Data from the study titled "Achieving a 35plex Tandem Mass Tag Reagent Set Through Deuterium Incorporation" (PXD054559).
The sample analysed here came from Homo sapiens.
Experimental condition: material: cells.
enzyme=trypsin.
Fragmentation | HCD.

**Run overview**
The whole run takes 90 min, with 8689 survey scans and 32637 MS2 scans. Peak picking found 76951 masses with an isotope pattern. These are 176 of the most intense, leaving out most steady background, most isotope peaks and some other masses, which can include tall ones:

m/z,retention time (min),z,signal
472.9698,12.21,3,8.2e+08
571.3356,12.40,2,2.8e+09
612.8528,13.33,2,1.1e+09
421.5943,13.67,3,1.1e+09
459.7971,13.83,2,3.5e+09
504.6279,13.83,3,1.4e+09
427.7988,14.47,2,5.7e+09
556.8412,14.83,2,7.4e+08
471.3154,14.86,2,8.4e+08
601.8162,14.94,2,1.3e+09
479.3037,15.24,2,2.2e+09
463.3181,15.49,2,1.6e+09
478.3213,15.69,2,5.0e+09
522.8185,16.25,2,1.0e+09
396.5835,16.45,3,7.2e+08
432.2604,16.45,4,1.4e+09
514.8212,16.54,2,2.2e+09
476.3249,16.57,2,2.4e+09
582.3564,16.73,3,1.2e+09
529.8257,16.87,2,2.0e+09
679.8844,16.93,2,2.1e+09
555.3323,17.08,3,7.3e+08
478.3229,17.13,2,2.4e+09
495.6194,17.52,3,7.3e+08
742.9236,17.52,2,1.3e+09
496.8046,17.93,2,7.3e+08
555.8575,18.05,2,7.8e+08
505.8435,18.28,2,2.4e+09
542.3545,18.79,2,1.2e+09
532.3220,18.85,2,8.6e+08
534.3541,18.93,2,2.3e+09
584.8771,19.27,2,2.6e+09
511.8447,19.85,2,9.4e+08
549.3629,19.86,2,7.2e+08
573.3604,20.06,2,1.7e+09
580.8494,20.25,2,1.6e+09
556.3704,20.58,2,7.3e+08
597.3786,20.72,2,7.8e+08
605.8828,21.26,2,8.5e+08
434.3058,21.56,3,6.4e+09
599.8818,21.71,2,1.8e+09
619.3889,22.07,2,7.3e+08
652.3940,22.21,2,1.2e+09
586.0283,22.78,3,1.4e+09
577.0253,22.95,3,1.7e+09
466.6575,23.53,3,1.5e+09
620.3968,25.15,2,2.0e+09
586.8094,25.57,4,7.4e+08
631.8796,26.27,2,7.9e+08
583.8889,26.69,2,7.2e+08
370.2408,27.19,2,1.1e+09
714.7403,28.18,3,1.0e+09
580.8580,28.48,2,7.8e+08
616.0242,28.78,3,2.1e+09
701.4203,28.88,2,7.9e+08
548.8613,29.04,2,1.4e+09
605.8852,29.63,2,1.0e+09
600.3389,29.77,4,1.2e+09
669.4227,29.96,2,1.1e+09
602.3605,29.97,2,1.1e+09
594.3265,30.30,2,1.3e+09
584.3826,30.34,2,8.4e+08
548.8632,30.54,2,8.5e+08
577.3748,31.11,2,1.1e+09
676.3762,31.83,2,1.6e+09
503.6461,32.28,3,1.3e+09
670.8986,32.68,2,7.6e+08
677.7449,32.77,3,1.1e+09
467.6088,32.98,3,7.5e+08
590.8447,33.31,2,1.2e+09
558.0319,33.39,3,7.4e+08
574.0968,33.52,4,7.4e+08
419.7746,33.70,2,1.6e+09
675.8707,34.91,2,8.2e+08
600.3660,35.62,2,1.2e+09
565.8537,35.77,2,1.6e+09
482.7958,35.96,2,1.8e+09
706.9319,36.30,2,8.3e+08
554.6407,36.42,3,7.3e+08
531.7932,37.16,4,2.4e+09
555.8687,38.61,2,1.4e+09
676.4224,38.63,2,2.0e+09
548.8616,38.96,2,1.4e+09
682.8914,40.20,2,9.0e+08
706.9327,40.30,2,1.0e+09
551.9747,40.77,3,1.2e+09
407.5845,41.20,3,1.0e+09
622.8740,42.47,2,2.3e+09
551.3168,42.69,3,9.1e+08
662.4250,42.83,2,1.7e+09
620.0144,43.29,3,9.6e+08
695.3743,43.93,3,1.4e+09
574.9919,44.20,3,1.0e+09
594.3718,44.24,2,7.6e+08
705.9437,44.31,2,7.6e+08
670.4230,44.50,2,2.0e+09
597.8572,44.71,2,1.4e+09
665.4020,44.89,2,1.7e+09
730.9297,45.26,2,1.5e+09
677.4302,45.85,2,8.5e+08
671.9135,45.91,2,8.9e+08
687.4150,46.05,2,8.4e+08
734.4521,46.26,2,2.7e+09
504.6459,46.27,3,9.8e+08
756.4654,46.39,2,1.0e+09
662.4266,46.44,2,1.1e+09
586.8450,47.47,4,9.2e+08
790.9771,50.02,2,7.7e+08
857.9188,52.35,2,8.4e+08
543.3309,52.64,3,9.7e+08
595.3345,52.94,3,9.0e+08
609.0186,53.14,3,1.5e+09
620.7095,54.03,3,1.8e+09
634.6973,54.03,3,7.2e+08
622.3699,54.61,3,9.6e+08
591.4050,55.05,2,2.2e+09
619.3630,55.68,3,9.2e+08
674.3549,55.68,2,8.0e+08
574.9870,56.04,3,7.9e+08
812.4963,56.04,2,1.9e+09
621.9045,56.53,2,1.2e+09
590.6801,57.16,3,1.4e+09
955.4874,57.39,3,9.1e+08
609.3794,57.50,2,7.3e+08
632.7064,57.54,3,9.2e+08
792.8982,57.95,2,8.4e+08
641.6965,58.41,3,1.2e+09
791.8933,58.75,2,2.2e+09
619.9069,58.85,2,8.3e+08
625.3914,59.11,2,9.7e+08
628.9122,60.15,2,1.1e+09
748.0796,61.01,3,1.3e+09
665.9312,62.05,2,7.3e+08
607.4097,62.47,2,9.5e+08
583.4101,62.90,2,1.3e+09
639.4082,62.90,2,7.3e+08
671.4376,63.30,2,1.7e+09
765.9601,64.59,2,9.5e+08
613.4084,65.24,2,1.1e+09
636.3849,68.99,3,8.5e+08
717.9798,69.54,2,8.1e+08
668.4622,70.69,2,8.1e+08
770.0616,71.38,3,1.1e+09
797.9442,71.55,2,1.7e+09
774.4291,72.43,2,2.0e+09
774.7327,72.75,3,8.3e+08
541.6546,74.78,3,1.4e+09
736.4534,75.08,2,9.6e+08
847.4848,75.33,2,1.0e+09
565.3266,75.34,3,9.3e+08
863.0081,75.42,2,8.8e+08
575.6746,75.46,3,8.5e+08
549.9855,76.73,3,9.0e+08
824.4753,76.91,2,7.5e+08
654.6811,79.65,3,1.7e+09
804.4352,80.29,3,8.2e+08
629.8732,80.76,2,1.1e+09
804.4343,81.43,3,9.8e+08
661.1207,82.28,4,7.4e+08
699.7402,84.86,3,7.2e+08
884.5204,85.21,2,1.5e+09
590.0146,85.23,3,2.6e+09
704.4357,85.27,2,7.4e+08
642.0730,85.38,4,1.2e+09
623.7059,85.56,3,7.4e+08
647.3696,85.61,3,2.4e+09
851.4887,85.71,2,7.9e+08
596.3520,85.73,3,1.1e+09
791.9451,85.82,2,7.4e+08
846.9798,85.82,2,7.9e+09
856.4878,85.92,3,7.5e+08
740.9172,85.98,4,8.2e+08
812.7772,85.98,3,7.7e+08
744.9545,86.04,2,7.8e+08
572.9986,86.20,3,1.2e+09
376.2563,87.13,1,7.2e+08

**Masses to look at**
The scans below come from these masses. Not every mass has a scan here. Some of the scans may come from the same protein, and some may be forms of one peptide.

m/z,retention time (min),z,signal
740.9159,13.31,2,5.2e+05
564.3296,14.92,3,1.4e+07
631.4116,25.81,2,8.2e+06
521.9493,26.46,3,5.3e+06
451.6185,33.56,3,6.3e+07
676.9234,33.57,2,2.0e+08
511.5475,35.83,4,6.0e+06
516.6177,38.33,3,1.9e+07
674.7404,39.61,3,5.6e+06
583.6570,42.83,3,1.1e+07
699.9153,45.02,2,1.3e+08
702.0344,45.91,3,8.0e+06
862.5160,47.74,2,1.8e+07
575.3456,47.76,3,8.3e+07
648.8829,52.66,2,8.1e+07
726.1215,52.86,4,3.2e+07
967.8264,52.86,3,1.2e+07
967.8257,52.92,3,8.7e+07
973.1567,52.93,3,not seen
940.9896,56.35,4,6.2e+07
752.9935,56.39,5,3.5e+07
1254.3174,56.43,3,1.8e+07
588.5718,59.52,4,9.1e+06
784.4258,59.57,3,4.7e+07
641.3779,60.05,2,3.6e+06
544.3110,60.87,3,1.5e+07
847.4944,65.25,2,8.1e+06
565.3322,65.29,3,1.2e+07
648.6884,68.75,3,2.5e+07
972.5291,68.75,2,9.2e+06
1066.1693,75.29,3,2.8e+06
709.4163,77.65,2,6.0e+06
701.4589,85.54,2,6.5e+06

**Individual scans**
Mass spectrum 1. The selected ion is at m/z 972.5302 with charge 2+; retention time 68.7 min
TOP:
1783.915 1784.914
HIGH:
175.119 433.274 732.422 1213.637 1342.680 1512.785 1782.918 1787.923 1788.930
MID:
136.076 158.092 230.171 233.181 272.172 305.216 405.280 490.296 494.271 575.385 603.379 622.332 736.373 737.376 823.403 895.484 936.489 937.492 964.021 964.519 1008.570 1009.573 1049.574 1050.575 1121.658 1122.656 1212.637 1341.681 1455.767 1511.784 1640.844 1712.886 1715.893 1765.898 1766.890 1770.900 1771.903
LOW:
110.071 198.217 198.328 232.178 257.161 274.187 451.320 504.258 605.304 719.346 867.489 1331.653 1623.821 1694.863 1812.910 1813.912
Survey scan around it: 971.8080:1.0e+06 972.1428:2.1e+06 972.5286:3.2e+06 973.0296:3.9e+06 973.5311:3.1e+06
Fragment assignments: 136.08 = imm Y; 158.09 = y1-NH3; 175.12 = y1; 257.16 = y2-NH3; 274.19 = y2; 305.22 = tag ion; 405.28 = a1; 433.27 = b1; 490.30 = b2; 494.27 = y4; 575.39 = a3; 603.38 = b3; 605.30 = y5-NH3; 622.33 = y5; 719.35 = y6-NH3; 732.42 = b4; 736.37 = y6; 823.40 = y7; 867.49 = a5; 895.48 = b5; 936.49 = y8; 964.02 = p-NH3^2; 964.52 = p-NH3^2 iso1; 1008.57 = b6; 1009.57 = b6 iso1; 1049.57 = y9; 1121.66 = b7; 1212.64 = y10; 1341.68 = y11; 1511.78 = y13
Interpretation: [+304.2071]-QGIEYILSNQGYVR 0.99

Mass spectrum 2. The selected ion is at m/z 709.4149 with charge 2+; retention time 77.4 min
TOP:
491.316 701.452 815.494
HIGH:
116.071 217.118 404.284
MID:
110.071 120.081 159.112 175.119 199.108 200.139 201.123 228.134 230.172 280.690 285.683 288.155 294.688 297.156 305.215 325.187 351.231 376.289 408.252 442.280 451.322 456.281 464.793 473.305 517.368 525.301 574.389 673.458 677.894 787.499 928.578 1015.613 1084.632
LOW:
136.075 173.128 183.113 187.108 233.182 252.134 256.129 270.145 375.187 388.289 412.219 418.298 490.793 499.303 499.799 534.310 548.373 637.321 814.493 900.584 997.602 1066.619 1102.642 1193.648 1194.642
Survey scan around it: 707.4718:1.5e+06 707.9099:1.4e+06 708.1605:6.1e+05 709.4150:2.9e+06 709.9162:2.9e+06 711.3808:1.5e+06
Fragment assignments: 116.07 = y1; 159.11 = int(SV-CO); 173.13 = int(LS-CO); 183.11 = int(LS-H2O); 187.11 = int(SV); 199.11 = y2-H2O; 200.14 = int(LN-CO); 201.12 = int(LS); 217.12 = y2; 228.13 = int(LN); 270.15 = int(LSS-H2O); 288.16 = int(LSS); 305.22 = tag ion; 325.19 = int(PLN); 375.19 = int(SSVT); 376.29 = a1; 404.28 = b1; 412.22 = int(SPLN); 473.31 = b2-H2O; 491.32 = b2; 525.30 = int(PLNLS); 673.46 = a4; 701.45 = b4; 787.50 = a5; 815.49 = b5; 900.58 = a6; 928.58 = b6; 997.60 = b7-H2O; 1015.61 = b7; 1084.63 = b8-H2O; 1102.64 = b8
Interpretation: [+304.2071]-VSPLNLSSVTP 0.99

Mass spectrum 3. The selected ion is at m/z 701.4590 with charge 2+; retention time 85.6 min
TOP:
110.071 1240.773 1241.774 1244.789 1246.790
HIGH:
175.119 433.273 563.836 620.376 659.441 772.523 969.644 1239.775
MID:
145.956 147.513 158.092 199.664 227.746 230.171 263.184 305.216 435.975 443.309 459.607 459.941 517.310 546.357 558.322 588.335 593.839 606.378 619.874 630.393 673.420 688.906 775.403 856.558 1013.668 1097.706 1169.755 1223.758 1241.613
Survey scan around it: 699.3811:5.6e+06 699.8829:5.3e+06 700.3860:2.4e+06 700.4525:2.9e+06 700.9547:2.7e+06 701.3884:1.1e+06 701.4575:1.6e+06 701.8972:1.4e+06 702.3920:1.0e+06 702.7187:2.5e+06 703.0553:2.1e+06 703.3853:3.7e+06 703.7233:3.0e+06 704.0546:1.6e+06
Fragment assignments: 158.09 = y1-NH3; 175.12 = y1; 305.22 = tag ion; 433.27 = b1; 517.31 = y5; 546.36 = b2; 630.39 = y6; 659.44 = b3; 772.52 = b4; 856.56 = y8; 969.64 = y9; 1013.67 = b7
Interpretation: [+304.2071]-QLLLIAGLTR 0.99

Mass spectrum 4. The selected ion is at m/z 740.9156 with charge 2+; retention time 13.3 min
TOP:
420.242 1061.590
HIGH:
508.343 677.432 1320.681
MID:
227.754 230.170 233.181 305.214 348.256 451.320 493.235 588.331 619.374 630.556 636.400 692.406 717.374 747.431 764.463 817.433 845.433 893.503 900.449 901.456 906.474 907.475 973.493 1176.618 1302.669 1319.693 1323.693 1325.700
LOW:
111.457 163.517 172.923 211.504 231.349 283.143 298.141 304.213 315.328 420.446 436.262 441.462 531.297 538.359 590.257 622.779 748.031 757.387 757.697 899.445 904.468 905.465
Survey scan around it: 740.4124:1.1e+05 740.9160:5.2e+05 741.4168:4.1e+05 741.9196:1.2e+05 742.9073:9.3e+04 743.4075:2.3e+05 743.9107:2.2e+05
Fragment assignments: 298.14 = int(PAE); 305.21 = tag ion; 420.24 = b1; 451.32 = y1; 508.34 = y2; 531.30 = y7^2; 588.33 = b3; 619.37 = y3-NH3; 636.40 = y3; 717.37 = b4; 747.43 = y4-NH3; 764.46 = y4; 817.43 = a5; 845.43 = b5; 893.50 = y5; 973.49 = b6; 1061.59 = y7
Interpretation: [+304.2071]-DPAEQQGK[+304.2071] 0.99

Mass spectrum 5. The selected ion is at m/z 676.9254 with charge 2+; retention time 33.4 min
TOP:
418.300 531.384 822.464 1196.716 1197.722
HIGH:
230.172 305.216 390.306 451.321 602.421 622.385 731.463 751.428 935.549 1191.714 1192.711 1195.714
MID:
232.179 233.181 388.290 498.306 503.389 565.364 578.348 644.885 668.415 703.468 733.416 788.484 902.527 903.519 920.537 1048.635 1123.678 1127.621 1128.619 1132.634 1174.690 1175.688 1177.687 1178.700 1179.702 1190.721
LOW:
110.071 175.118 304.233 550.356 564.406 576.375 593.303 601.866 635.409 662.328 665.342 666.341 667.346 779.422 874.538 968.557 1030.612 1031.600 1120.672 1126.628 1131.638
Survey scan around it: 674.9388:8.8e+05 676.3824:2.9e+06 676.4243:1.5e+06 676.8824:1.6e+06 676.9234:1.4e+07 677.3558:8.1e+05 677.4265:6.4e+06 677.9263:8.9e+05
Fragment assignments: 305.22 = tag ion; 390.31 = a1; 418.30 = b1; 451.32 = y1; 503.39 = a2; 531.38 = b2; 565.36 = y2; 602.42 = b3; 622.39 = y3; 668.42 = p-NH3^2; 703.47 = a4; 731.46 = b4; 733.42 = y4-H2O; 751.43 = y4; 788.48 = b5; 822.46 = y5; 874.54 = a6; 902.53 = b6; 935.55 = y6
Interpretation: [+304.2071]-LIAEGNK[+304.2071] 0.99

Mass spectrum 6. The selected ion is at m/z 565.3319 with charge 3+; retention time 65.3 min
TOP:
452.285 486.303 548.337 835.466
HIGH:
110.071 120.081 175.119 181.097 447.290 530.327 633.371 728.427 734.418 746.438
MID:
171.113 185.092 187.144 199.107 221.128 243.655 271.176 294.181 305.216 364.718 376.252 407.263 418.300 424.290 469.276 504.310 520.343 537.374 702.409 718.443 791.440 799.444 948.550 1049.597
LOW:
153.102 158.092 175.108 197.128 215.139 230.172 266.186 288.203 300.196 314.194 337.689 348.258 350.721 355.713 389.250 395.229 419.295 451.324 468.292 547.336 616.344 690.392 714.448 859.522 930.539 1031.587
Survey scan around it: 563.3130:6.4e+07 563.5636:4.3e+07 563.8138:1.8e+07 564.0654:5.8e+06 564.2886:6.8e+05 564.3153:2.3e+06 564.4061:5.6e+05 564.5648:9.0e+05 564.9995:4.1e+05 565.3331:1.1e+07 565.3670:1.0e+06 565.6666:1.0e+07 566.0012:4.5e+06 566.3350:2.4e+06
Fragment assignments: 120.08 = imm F; 158.09 = y1-NH3; 171.11 = int(TP-CO); 175.12 = y1; 181.10 = int(TP-H2O); 187.14 = int(TL-CO); 197.13 = int(TL-H2O); 199.11 = int(TP); 215.14 = int(TL); 243.66 = y4^2; 271.18 = y2-NH3; 288.20 = y2; 305.22 = tag ion; 348.26 = a1; 376.25 = b1; 389.25 = y3; 419.30 = a2; 447.29 = b2; 468.29 = y4-H2O; 469.28 = y4-NH3; 486.30 = y4; 520.34 = a3; 530.33 = b3-H2O; 548.34 = b3; 616.34 = y5-NH3; 633.37 = y5; 718.44 = a5; 728.43 = b5-H2O; 734.42 = y6; 746.44 = b5; 835.47 = y7; 859.52 = b6; 930.54 = y8-H2O; 948.55 = y8; 1031.59 = y9-H2O; 1049.60 = y9
Interpretation: [+304.2071]-AATPTLTTFPTIR 0.99

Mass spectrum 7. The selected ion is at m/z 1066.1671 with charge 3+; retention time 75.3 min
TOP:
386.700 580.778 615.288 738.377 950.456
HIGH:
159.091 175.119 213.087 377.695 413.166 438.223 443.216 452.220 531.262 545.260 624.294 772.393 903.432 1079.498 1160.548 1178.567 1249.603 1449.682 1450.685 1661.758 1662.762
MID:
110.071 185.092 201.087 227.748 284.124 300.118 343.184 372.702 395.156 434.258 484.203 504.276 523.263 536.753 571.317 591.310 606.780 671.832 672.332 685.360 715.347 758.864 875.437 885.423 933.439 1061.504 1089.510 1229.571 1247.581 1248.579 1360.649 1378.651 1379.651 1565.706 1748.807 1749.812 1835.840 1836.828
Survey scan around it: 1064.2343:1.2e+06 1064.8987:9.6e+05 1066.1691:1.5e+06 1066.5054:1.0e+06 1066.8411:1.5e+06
Fragment assignments: 110.07 = imm H; 159.09 = imm W; 175.12 = y1; 185.09 = int(SP); 201.09 = int(AE); 213.09 = int(PD); 284.12 = int(PDA); 300.12 = int(SPD); 343.18 = b3^2; 377.70 = b4-H2O^2; 386.70 = b4^2; 413.17 = int(PDAE); 434.26 = b1; 443.22 = b5-H2O^2; 452.22 = b5^2; 484.20 = int(PDAEA); 504.28 = y4; 536.75 = b6-NH3^2; 545.26 = b6^2; 571.32 = b2; 580.78 = b7^2; 591.31 = y5; 615.29 = b8-H2O^2; 624.29 = b8^2; 671.83 = b9-H2O^2; 672.33 = b9-H2O^2 iso1; 685.36 = b3; 715.35 = b10-H2O^2; 738.38 = y6; 758.86 = b11-H2O^2; 772.39 = b4; 875.44 = a5; 885.42 = b5-H2O; 903.43 = b5; 933.44 = y8-NH3; 950.46 = y8; 1061.50 = y9-H2O; 1079.50 = y9; 1089.51 = b6; 1160.55 = b7; 1178.57 = y10; 1229.57 = b20^2; 1247.58 = b8; 1248.58 = b8 iso1; 1249.60 = y11; 1360.65 = b9; 1378.65 = y12; 1379.65 = y12 iso1; 1449.68 = y13; 1450.69 = y13 iso1; 1661.76 = y15; 1662.76 = y15 iso1; 1748.81 = y16; 1749.81 = y16 iso1; 1835.84 = y17; 1836.83 = y17 iso1
Interpretation: [+304.2071]-EHNSMWASLSSPDAEAVEPDFSSIER picked at isotope +1 0.99

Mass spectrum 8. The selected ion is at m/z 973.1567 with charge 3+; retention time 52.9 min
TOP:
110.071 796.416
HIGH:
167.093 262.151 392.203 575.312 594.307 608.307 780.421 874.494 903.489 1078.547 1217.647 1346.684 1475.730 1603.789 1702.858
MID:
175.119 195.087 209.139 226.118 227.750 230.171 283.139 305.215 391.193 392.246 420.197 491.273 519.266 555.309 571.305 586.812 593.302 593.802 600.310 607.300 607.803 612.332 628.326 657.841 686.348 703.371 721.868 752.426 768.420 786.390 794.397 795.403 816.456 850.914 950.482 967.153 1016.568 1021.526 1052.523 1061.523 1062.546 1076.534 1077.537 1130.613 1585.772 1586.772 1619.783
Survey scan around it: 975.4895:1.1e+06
Fragment assignments: 110.07 = imm H; 167.09 = int(GH-CO); 175.12 = y1; 195.09 = int(GH); 226.12 = int(GPA); 262.15 = y2; 305.22 = tag ion; 391.19 = y3; 392.25 = b1; 555.31 = b2; 575.31 = y5; 608.31 = b10^2; 612.33 = b3; 657.84 = b11^2; 686.35 = y6-NH3; 703.37 = y6; 721.87 = b12^2; 752.43 = a5; 780.42 = b5; 786.39 = b13^2; 816.46 = y7; 850.91 = b14^2; 903.49 = y8; 950.48 = b7; 967.15 = p-H2O^3; 1016.57 = y9; 1021.53 = b8; 1078.55 = b9; 1130.61 = y10; 1217.65 = y11; 1346.68 = y12; 1475.73 = y13; 1585.77 = y14-H2O; 1586.77 = y14-NH3; 1603.79 = y14; 1702.86 = y15
Interpretation: [+304.2071]-SYGPAP[+15.9949]GAGHVQEESNLSLQALESR 0.50; [+304.2071]-SYGP[+15.9949]APGAGHVQEESNLSLQALESR 0.10; something unlisted 0.40
These differ only in where the modification sits.

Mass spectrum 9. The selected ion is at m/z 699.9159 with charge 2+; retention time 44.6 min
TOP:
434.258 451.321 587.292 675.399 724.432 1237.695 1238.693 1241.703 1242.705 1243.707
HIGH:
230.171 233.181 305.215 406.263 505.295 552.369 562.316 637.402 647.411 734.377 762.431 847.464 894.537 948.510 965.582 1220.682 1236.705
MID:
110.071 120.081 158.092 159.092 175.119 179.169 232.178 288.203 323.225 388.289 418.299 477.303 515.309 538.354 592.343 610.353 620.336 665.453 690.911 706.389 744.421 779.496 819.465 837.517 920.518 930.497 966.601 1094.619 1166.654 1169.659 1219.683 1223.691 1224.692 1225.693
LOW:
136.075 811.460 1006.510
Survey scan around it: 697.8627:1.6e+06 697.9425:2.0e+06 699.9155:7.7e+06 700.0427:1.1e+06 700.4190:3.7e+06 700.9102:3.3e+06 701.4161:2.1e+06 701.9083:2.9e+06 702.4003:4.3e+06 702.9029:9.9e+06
Fragment assignments: 159.09 = imm W; 305.22 = tag ion; 406.26 = a1; 434.26 = b1; 451.32 = y1; 477.30 = a2; 505.30 = b2; 562.32 = b3; 637.40 = y2; 675.40 = b4; 690.91 = p-H2O^2; 724.43 = y3; 744.42 = b5-H2O; 762.43 = b5; 837.52 = y4; 894.54 = y5; 920.52 = a6; 930.50 = b6-H2O; 948.51 = b6; 965.58 = y6
Interpretation: [+304.2071]-EAGLSWK[+304.2071] 0.99

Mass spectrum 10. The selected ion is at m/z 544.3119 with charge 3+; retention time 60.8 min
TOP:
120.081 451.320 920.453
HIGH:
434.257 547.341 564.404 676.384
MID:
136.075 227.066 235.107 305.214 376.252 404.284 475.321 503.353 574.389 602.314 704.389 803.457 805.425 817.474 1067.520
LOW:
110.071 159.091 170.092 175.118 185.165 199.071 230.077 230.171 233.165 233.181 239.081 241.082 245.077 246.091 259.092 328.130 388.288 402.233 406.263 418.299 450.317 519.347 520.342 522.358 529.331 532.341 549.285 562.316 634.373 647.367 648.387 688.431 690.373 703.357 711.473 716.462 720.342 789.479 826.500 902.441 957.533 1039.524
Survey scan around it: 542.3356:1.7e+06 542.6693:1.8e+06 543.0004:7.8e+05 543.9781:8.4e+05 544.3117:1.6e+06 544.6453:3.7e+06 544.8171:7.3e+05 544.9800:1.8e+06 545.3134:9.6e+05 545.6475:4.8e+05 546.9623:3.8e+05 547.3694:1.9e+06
Fragment assignments: 120.08 = imm F; 227.07 = int(ED-H2O); 241.08 = int(EE-H2O); 245.08 = int(ED); 259.09 = int(EE); 305.21 = tag ion; 406.26 = a1; 434.26 = b1; 451.32 = y1; 519.35 = a2; 529.33 = b2-H2O; 547.34 = b2; 564.40 = y2; 648.39 = a3; 676.38 = b3; 711.47 = y3; 805.43 = b4; 826.50 = y4; 902.44 = b5-H2O; 920.45 = b5; 1039.52 = a6; 1067.52 = b6
Interpretation: [+304.2071]-ELEEDFIK[+304.2071] 0.99

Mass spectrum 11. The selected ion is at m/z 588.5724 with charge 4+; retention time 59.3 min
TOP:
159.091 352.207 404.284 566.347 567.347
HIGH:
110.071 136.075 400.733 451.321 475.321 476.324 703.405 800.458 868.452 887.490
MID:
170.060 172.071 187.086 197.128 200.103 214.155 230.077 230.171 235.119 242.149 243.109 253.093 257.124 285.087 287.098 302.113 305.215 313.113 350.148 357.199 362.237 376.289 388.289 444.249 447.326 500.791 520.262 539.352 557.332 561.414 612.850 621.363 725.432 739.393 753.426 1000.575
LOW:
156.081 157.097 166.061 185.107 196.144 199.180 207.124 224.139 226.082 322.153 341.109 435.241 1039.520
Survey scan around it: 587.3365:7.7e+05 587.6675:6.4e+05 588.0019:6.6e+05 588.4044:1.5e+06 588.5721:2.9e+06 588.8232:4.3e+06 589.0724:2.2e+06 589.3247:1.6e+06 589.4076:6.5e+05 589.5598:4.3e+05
Fragment assignments: 110.07 = imm H; 136.08 = imm Y; 159.09 = imm W; 172.07 = int(NG); 200.10 = int(AQ); 207.12 = int(PH-CO); 214.16 = int(QI-CO); 230.08 = int(DN); 235.12 = int(PH); 242.15 = int(QI); 243.11 = int(NGA); 253.09 = int(HD); 257.12 = int(GAQ); 287.10 = int(DNG); 302.11 = int(WD); 305.22 = tag ion; 322.15 = int(SPH); 350.15 = int(YW); 352.21 = y3^2; 376.29 = a1; 400.73 = y4^2; 404.28 = b1; 435.24 = y5-H2O^2; 444.25 = y5^2; 451.32 = y1; 500.79 = y6^2; 539.35 = a2; 557.33 = y7^2; 566.35 = y2; 567.35 = b2; 612.85 = y8-NH3^2; 621.36 = y8^2; 703.41 = y3; 725.43 = a3; 753.43 = b3; 800.46 = y4; 868.45 = b4; 887.49 = y5; 1000.58 = y6; 1039.52 = b6
Interpretation: [+304.2071]-VYWDNGAQIISPHDK[+304.2071] 0.99

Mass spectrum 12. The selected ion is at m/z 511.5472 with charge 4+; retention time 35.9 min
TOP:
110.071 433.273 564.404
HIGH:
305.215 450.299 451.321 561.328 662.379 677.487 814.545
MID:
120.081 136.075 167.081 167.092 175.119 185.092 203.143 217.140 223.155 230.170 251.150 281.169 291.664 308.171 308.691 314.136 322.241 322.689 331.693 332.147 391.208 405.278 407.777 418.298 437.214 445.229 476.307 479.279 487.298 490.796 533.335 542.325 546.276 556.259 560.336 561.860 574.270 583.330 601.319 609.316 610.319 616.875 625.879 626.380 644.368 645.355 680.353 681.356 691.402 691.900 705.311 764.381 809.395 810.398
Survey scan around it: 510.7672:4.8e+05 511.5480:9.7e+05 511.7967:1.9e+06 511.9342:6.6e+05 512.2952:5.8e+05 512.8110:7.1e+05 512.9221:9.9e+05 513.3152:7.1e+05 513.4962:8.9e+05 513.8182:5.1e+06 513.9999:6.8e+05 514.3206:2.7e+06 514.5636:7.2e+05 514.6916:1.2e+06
Fragment assignments: 110.07 = imm H; 223.16 = int(HI-CO); 251.15 = int(HI); 305.22 = tag ion; 308.17 = int(LGH); 332.15 = int(GHH); 405.28 = a1; 407.78 = y4^2; 433.27 = b1; 437.21 = int(ELGH); 445.23 = int(LGHH); 451.32 = y1; 476.31 = y5^2; 533.34 = a2; 561.33 = b2; 564.40 = y2; 616.88 = y8-H2O^2; 625.88 = y8^2; 626.38 = y8^2 iso1; 644.37 = b3-H2O; 645.36 = b3-NH3; 662.38 = b3; 677.49 = y3; 691.40 = y9^2; 691.90 = y9^2 iso1; 814.55 = y4
Interpretation: [+304.2071]-QQTMELGHHILK[+304.2071] 0.99

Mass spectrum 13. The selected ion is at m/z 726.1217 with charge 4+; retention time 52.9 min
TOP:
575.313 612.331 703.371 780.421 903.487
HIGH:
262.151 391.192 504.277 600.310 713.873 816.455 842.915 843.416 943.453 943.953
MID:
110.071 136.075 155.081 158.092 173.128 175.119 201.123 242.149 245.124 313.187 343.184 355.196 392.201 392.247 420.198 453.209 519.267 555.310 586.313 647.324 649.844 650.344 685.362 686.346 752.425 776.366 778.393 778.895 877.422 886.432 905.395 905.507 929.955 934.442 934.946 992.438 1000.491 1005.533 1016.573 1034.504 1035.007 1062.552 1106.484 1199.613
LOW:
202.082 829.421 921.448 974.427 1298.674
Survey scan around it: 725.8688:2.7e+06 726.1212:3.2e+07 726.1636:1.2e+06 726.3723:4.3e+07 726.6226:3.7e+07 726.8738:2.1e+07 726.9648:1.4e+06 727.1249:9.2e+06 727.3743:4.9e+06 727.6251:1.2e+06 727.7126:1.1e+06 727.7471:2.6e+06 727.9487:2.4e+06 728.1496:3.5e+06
Fragment assignments: 110.07 = imm H; 136.08 = imm Y; 155.08 = int(GP); 158.09 = y1-NH3; 173.13 = int(LS-CO); 175.12 = y1; 201.12 = int(LS); 202.08 = int(SN); 242.15 = int(LQ); 245.12 = y2-NH3; 262.15 = y2; 313.19 = int(LQA); 343.18 = y6-H2O^2; 391.19 = y3; 392.25 = b1; 420.20 = int(PGAGH); 504.28 = y4; 519.27 = int(PGAGHV); 555.31 = b2; 575.31 = y5; 600.31 = b10^2; 612.33 = b3; 649.84 = b11^2; 650.34 = b11^2 iso1; 685.36 = y6-H2O; 686.35 = y6-NH3; 703.37 = y6; 713.87 = b12^2; 752.43 = a5; 778.39 = b13^2; 778.90 = b13^2 iso1; 780.42 = b5; 816.46 = y7; 842.92 = b14^2; 843.42 = y15-NH3^2; 877.42 = b15-H2O^2; 886.43 = b15^2; 903.49 = y8; 934.44 = b16-H2O^2; 934.95 = b16-NH3^2; 943.45 = b16^2; 943.95 = b16^2 iso1; 1005.53 = b8; 1016.57 = y9; 1034.50 = b18-H2O^2; 1035.01 = b18-NH3^2; 1062.55 = b9; 1199.61 = b10; 1298.67 = b11
Interpretation: [+304.2071]-SYGPAPGAGHVQEESNLSLQALESR 0.99

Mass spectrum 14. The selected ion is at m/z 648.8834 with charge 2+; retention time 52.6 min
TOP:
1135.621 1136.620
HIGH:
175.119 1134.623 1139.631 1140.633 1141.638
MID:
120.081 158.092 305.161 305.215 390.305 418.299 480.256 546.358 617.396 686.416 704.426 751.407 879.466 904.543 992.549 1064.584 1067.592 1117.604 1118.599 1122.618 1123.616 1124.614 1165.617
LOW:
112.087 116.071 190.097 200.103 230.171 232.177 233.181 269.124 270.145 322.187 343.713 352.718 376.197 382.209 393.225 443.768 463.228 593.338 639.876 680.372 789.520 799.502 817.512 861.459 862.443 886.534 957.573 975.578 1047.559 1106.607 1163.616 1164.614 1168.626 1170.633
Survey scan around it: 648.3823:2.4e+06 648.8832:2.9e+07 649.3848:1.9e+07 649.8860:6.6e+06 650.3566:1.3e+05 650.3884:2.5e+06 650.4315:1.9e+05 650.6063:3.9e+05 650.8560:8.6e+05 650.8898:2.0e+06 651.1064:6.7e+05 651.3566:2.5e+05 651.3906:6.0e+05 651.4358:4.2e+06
Fragment assignments: 112.09 = imm R-NH3; 120.08 = imm F; 158.09 = y1-NH3; 175.12 = y1; 305.16 = y2-NH3; 305.22 = tag ion; 322.19 = y2; 376.20 = y3-NH3; 390.31 = a1; 393.23 = y3; 418.30 = b1; 463.23 = y4-NH3; 480.26 = y4; 546.36 = b2; 593.34 = y5; 617.40 = b3; 639.88 = p-H2O^2; 680.37 = y6; 686.42 = b4-H2O; 704.43 = b4; 751.41 = y7; 789.52 = a5; 799.50 = b5-H2O; 817.51 = b5; 861.46 = y8-H2O; 862.44 = y8-NH3; 879.47 = y8; 886.53 = b6-H2O; 904.54 = b6; 957.57 = b7-H2O; 975.58 = b7
Interpretation: [+304.2071]-LQASISAFR 0.99

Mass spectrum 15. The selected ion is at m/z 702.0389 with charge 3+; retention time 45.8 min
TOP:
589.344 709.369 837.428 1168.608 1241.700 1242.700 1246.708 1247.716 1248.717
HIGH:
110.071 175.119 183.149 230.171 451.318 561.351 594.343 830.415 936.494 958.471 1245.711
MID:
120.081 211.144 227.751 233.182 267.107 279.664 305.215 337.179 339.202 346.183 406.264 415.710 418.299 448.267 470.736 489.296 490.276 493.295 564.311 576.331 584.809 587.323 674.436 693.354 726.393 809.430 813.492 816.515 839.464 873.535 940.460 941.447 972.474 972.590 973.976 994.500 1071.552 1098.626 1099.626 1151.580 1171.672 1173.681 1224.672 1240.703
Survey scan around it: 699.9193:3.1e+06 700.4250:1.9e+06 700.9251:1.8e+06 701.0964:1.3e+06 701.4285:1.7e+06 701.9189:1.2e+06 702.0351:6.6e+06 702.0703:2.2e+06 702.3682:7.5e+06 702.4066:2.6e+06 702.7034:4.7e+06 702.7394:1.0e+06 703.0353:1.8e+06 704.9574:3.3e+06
Fragment assignments: 110.07 = imm H; 120.08 = imm F; 175.12 = y1; 183.15 = int(PI-CO); 211.14 = int(PI); 267.11 = int(HE); 305.22 = tag ion; 339.20 = int(PIQ); 406.26 = b1; 415.71 = y6^2; 470.74 = y7-H2O^2; 493.30 = b2; 564.31 = y4; 576.33 = b3-H2O; 584.81 = y9^2; 594.34 = b3; 693.35 = y5; 709.37 = b4; 809.43 = a5; 830.42 = y6; 837.43 = b5; 936.49 = b6; 940.46 = y7-H2O; 941.45 = y7-NH3; 958.47 = y7; 1071.55 = y8; 1151.58 = y9-NH3; 1168.61 = y9
Interpretation: [+304.2071]-TSTDQVPIQHELFER 0.99

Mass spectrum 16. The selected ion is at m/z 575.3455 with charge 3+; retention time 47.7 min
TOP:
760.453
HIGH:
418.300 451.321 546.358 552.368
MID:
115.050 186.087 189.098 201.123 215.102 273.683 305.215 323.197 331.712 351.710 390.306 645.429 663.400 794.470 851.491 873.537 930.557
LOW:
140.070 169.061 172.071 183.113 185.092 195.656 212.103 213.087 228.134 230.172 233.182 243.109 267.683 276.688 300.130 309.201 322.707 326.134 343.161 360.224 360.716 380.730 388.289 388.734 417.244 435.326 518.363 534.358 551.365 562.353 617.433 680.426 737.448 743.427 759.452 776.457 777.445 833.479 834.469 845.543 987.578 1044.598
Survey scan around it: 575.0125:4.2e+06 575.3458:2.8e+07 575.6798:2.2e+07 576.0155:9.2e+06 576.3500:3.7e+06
Fragment assignments: 115.05 = int(GG); 172.07 = int(GGG); 186.09 = int(GQ); 215.10 = int(VD); 228.13 = int(QV); 243.11 = int(GGQ); 267.68 = y2-H2O^2; 276.69 = y2^2; 300.13 = int(GGGQ); 305.22 = tag ion; 331.71 = y3-H2O^2; 343.16 = int(QVD); 360.22 = y4-H2O^2; 360.72 = y4-NH3^2; 388.73 = y5-H2O^2; 390.31 = a1; 417.24 = y6-H2O^2; 418.30 = b1; 451.32 = y1; 518.36 = a2; 534.36 = y2-H2O; 546.36 = b2; 552.37 = y2; 617.43 = a3; 645.43 = b3; 663.40 = y3-NH3; 680.43 = y3; 737.45 = y4; 743.43 = b4-NH3; 760.45 = b4; 776.46 = y5-H2O; 777.45 = y5-NH3; 794.47 = y5; 833.48 = y6-H2O; 834.47 = y6-NH3; 845.54 = a5; 851.49 = y6; 873.54 = b5; 930.56 = b6; 987.58 = b7; 1044.60 = b8
Interpretation: [+304.2071]-IQVDIGGGQTK[+304.2071] 0.99

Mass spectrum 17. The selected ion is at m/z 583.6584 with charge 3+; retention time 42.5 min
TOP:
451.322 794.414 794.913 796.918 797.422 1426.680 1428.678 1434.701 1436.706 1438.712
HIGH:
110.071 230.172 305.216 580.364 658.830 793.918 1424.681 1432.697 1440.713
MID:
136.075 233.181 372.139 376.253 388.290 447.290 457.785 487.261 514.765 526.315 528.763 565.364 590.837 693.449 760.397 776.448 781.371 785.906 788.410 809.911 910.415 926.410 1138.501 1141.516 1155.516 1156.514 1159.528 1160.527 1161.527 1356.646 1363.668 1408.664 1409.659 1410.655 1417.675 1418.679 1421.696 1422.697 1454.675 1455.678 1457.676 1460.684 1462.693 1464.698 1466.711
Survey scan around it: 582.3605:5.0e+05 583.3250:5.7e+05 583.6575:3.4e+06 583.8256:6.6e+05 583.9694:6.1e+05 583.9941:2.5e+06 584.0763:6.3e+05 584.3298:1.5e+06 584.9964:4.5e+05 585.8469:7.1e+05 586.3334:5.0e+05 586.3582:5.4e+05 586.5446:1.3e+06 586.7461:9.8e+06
Fragment assignments: 305.22 = tag ion; 376.25 = b1; 447.29 = b2; 451.32 = y1; 487.26 = y5^2; 580.36 = y2; 693.45 = y3; 776.45 = b5
Interpretation: [+304.2071]-AALSEEELEK[+304.2071] with a sodium ion in place of a proton (+21.982 Da); the site is not settled 0.40; something unlisted 0.60

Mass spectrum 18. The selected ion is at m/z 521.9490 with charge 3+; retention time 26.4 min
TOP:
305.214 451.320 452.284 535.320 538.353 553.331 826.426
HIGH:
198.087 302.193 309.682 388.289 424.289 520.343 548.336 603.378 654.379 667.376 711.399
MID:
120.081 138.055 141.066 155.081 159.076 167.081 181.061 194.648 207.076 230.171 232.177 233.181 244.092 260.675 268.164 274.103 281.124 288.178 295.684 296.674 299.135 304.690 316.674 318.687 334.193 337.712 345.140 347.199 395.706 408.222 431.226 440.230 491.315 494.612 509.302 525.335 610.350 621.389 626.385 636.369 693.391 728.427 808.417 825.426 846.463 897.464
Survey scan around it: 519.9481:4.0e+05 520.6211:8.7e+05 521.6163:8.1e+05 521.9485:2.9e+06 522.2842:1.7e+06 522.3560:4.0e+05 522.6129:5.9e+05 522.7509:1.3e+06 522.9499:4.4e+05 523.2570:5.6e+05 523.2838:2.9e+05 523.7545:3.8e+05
Fragment assignments: nothing assigned
Interpretation: not identified

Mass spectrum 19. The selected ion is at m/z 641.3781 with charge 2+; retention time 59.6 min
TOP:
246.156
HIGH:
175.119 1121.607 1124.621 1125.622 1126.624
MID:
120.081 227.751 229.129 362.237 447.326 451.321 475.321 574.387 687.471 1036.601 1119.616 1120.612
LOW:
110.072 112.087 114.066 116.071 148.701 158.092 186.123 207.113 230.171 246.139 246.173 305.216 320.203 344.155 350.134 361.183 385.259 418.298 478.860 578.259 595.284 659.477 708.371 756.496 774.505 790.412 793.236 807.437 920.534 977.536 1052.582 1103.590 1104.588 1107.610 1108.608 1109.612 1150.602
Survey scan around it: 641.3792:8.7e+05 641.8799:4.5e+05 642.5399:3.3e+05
Fragment assignments: 112.09 = imm R-NH3; 120.08 = imm F; 158.09 = y1-NH3; 175.12 = y1; 229.13 = y2-NH3; 246.16 = y2; 305.22 = tag ion; 344.16 = y3-NH3; 350.13 = int(SFD); 361.18 = y3; 362.24 = b1; 447.33 = a2; 475.32 = b2; 574.39 = b3; 578.26 = y5-NH3; 595.28 = y5; 659.48 = a4; 687.47 = b4; 708.37 = y6; 756.50 = b5-H2O; 774.51 = b5; 790.41 = y7-NH3; 807.44 = y7; 920.53 = y8; 1036.60 = b7
Interpretation: [+304.2071]-GIVISFDAR 0.99

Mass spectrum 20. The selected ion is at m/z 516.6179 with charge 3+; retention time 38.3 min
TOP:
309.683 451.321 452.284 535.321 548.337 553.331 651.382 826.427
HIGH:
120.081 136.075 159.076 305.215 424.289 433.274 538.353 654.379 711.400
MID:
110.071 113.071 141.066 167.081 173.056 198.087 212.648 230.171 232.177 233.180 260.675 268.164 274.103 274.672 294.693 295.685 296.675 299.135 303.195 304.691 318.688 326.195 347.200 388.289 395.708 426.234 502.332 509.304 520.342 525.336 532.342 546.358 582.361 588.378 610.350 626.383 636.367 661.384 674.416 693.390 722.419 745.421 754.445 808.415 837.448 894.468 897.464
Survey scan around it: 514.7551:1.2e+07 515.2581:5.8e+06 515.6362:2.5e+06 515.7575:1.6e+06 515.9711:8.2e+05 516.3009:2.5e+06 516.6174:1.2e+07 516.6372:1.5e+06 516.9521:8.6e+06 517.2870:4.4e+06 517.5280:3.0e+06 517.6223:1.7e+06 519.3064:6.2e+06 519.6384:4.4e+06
Fragment assignments: 120.08 = imm F; 141.07 = int(TG-H2O); 159.08 = int(TG); 173.06 = int(GD); 260.68 = y2^2; 274.10 = int(TGD); 305.22 = tag ion; 326.20 = y3^2; 424.29 = a1; 451.32 = y1; 452.28 = b1; 502.33 = y2-H2O; 520.34 = y2; 525.34 = a2; 535.32 = b2-H2O; 553.33 = b2; 626.38 = a3; 636.37 = b3-H2O; 651.38 = y3; 654.38 = b3; 693.39 = b4-H2O; 711.40 = b4; 722.42 = y4; 808.42 = b5-H2O; 826.43 = b5; 837.45 = y5; 894.47 = y6; 897.46 = b6
Interpretation: [+304.2071]-FTTGDAMS[-18.0106]K[+304.2071] 0.90

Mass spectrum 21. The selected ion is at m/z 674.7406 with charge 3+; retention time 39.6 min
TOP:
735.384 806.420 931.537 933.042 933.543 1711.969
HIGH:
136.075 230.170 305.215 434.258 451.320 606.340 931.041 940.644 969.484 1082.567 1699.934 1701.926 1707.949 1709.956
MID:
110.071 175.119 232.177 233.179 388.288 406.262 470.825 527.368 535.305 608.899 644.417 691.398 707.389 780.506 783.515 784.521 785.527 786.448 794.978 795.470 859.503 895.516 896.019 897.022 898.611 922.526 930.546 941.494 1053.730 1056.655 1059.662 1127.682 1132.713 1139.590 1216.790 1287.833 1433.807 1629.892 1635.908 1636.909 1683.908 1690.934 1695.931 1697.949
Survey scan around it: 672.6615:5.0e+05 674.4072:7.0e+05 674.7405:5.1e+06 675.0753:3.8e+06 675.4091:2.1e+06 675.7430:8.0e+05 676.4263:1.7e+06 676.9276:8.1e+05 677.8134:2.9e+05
Fragment assignments: 136.08 = imm Y; 305.22 = tag ion; 406.26 = a1; 434.26 = b1; 451.32 = y1; 470.83 = y3^2; 527.37 = y4^2; 535.31 = b2; 606.34 = b3; 608.90 = y5^2; 644.42 = y6^2; 707.39 = a4; 735.38 = b4; 786.45 = b9^2; 794.98 = y9^2; 806.42 = b5; 940.64 = y3; 941.49 = a6; 969.48 = b6; 1053.73 = y4; 1082.57 = b7; 1139.59 = b8; 1216.79 = y5; 1287.83 = y6
Interpretation: [+304.2071]-ETAEAYLGK[+304.2071]K[+304.2071] 0.99

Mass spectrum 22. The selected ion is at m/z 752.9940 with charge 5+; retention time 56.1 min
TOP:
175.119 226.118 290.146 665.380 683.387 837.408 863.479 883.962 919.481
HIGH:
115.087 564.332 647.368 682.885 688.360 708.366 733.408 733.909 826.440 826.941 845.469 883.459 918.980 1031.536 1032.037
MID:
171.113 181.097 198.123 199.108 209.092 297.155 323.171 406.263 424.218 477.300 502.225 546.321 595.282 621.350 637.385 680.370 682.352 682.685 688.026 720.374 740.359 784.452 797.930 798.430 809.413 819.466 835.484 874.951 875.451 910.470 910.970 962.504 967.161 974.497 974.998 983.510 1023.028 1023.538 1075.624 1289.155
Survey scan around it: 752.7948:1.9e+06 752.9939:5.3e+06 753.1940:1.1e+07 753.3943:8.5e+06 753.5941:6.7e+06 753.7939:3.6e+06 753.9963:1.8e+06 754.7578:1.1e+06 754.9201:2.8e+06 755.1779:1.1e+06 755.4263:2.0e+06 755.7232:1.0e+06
Fragment assignments: 171.11 = int(GL); 175.12 = y1; 181.10 = int(TP-H2O); 198.12 = int(PQ-CO); 199.11 = int(TP); 226.12 = int(PQ); 290.15 = y2; 297.16 = int(PQA); 323.17 = int(PPQ); 406.26 = b1; 424.22 = int(TPPQ); 477.30 = b2; 502.23 = y4; 546.32 = b3-H2O; 564.33 = b3; 637.39 = a4; 647.37 = b4-H2O; 665.38 = b4; 682.89 = y12^2; 683.39 = y12^2 iso1; 688.03 = y19^3; 688.36 = y19^3 iso1; 733.41 = y13^2; 733.91 = y13^2 iso1; 797.93 = y14^2; 798.43 = y14^2 iso1; 826.44 = y15^2; 826.94 = y15^2 iso1; 835.48 = a6; 845.47 = b6-H2O; 863.48 = b6; 874.95 = y16-NH3^2; 875.45 = y16-NH3^2 iso1; 883.46 = y16^2; 883.96 = y16^2 iso1; 910.47 = y17-NH3^2; 910.97 = y17-NH3^2 iso1; 918.98 = y17^2; 919.48 = y17^2 iso1; 974.50 = y18-NH3^2; 975.00 = y18-NH3^2 iso1; 1023.03 = y19-NH3^2; 1023.54 = y19-NH3^2 iso1; 1031.54 = y19^2; 1032.04 = y19^2 iso1
Interpretation: [+304.2071]-TASTPTPPQTGGGLEPQANGETPQVAVIVRPDDR 0.90

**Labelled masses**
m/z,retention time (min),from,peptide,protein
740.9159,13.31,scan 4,[+304.2071]-DPAEQQGK[+304.2071],EIF4G1
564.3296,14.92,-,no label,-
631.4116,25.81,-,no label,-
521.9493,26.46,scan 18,no label,-
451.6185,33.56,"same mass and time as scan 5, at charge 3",[+304.2071]-LIAEGNK[+304.2071],PGM2
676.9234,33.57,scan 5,[+304.2071]-LIAEGNK[+304.2071],PGM2
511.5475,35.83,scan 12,[+304.2071]-QQTMELGHHILK[+304.2071],TANC1
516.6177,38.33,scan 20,[+304.2071]-FTTGDAMS[-18.0106]K[+304.2071],COTL1
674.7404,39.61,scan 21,[+304.2071]-ETAEAYLGK[+304.2071]K[+304.2071],HSPA5
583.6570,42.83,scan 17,[+304.2071]-AALSEEELEK[+304.2071] with a sodium ion in place of a proton (+21.982 Da); the site is not settled (only a guess),"EIF4G1, if the peptide is right"
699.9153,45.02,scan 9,[+304.2071]-EAGLSWK[+304.2071],EIF4G1
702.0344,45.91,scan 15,[+304.2071]-TSTDQVPIQHELFER,POLDIP2
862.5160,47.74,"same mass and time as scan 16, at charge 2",[+304.2071]-IQVDIGGGQTK[+304.2071],HSPA5
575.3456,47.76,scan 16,[+304.2071]-IQVDIGGGQTK[+304.2071],HSPA5
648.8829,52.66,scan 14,[+304.2071]-LQASISAFR,INF2
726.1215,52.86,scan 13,[+304.2071]-SYGPAPGAGHVQEESNLSLQALESR,AIMP2
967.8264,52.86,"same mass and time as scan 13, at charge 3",[+304.2071]-SYGPAPGAGHVQEESNLSLQALESR,AIMP2
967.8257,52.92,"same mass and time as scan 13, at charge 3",[+304.2071]-SYGPAPGAGHVQEESNLSLQALESR,AIMP2
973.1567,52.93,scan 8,[+304.2071]-SYGPAP[+15.9949]GAGHVQEESNLSLQALESR (uncertain),"AIMP2, if the peptide is right"
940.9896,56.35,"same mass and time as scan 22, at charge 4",[+304.2071]-TASTPTPPQTGGGLEPQANGETPQVAVIVRPDDR,EIF4G1
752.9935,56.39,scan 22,[+304.2071]-TASTPTPPQTGGGLEPQANGETPQVAVIVRPDDR,EIF4G1
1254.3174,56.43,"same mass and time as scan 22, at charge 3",[+304.2071]-TASTPTPPQTGGGLEPQANGETPQVAVIVRPDDR,EIF4G1
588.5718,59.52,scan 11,[+304.2071]-VYWDNGAQIISPHDK[+304.2071],PGM2
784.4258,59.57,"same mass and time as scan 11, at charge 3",[+304.2071]-VYWDNGAQIISPHDK[+304.2071],PGM2
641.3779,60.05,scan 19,[+304.2071]-GIVISFDAR,PGM2
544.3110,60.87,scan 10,[+304.2071]-ELEEDFIK[+304.2071],COTL1
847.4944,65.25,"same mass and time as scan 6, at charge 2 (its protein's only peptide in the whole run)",[+304.2071]-AATPTLTTFPTIR,CCDC71L (rests on one peptide)
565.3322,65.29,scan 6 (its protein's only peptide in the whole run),[+304.2071]-AATPTLTTFPTIR,CCDC71L (rests on one peptide)
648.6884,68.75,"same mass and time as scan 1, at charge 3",[+304.2071]-QGIEYILSNQGYVR,INF2
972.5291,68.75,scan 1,[+304.2071]-QGIEYILSNQGYVR,INF2
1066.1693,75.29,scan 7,[+304.2071]-EHNSMWASLSSPDAEAVEPDFSSIER picked at isotope +1,INF2
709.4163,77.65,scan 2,[+304.2071]-VSPLNLSSVTP,CDC23
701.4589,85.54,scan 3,[+304.2071]-QLLLIAGLTR,CDC23

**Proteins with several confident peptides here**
- Scans 1, 7 and 14: 3 peptides of Inverted formin-2 (INF2, Q27J81). These scans cover residues 113-126, 579-604 and 869-877 of its 1249 residues.
- Scans 2 and 3: 2 peptides of Cell division cycle protein 23 homolog (CDC23, Q9UJX2). These scans cover residues 35-44 and 587-597 of its 597 residues.
- Scans 4, 9 and 22: 3 peptides of Eukaryotic translation initiation factor 4 gamma 1 (EIF4G1, Q04637). These scans cover residues 202-235, 1398-1404 and 1568-1575 of its 1599 residues. Scan 17 may belong here too.
- Scans 5, 11 and 19: 3 peptides of Phosphopentomutase (PGM2, Q96G03). These scans cover residues 38-44, 100-108 and 176-190 of its 612 residues.
- Scans 10 and 20: 2 peptides of Coactosin-like protein (COTL1, Q14019). These scans cover residues 64-72 and 119-126 of its 142 residues.
- Scans 16 and 21: 2 peptides of Endoplasmic reticulum chaperone BiP (HSPA5, P11021). These scans cover residues 128-138 and 155-164 of its 654 residues.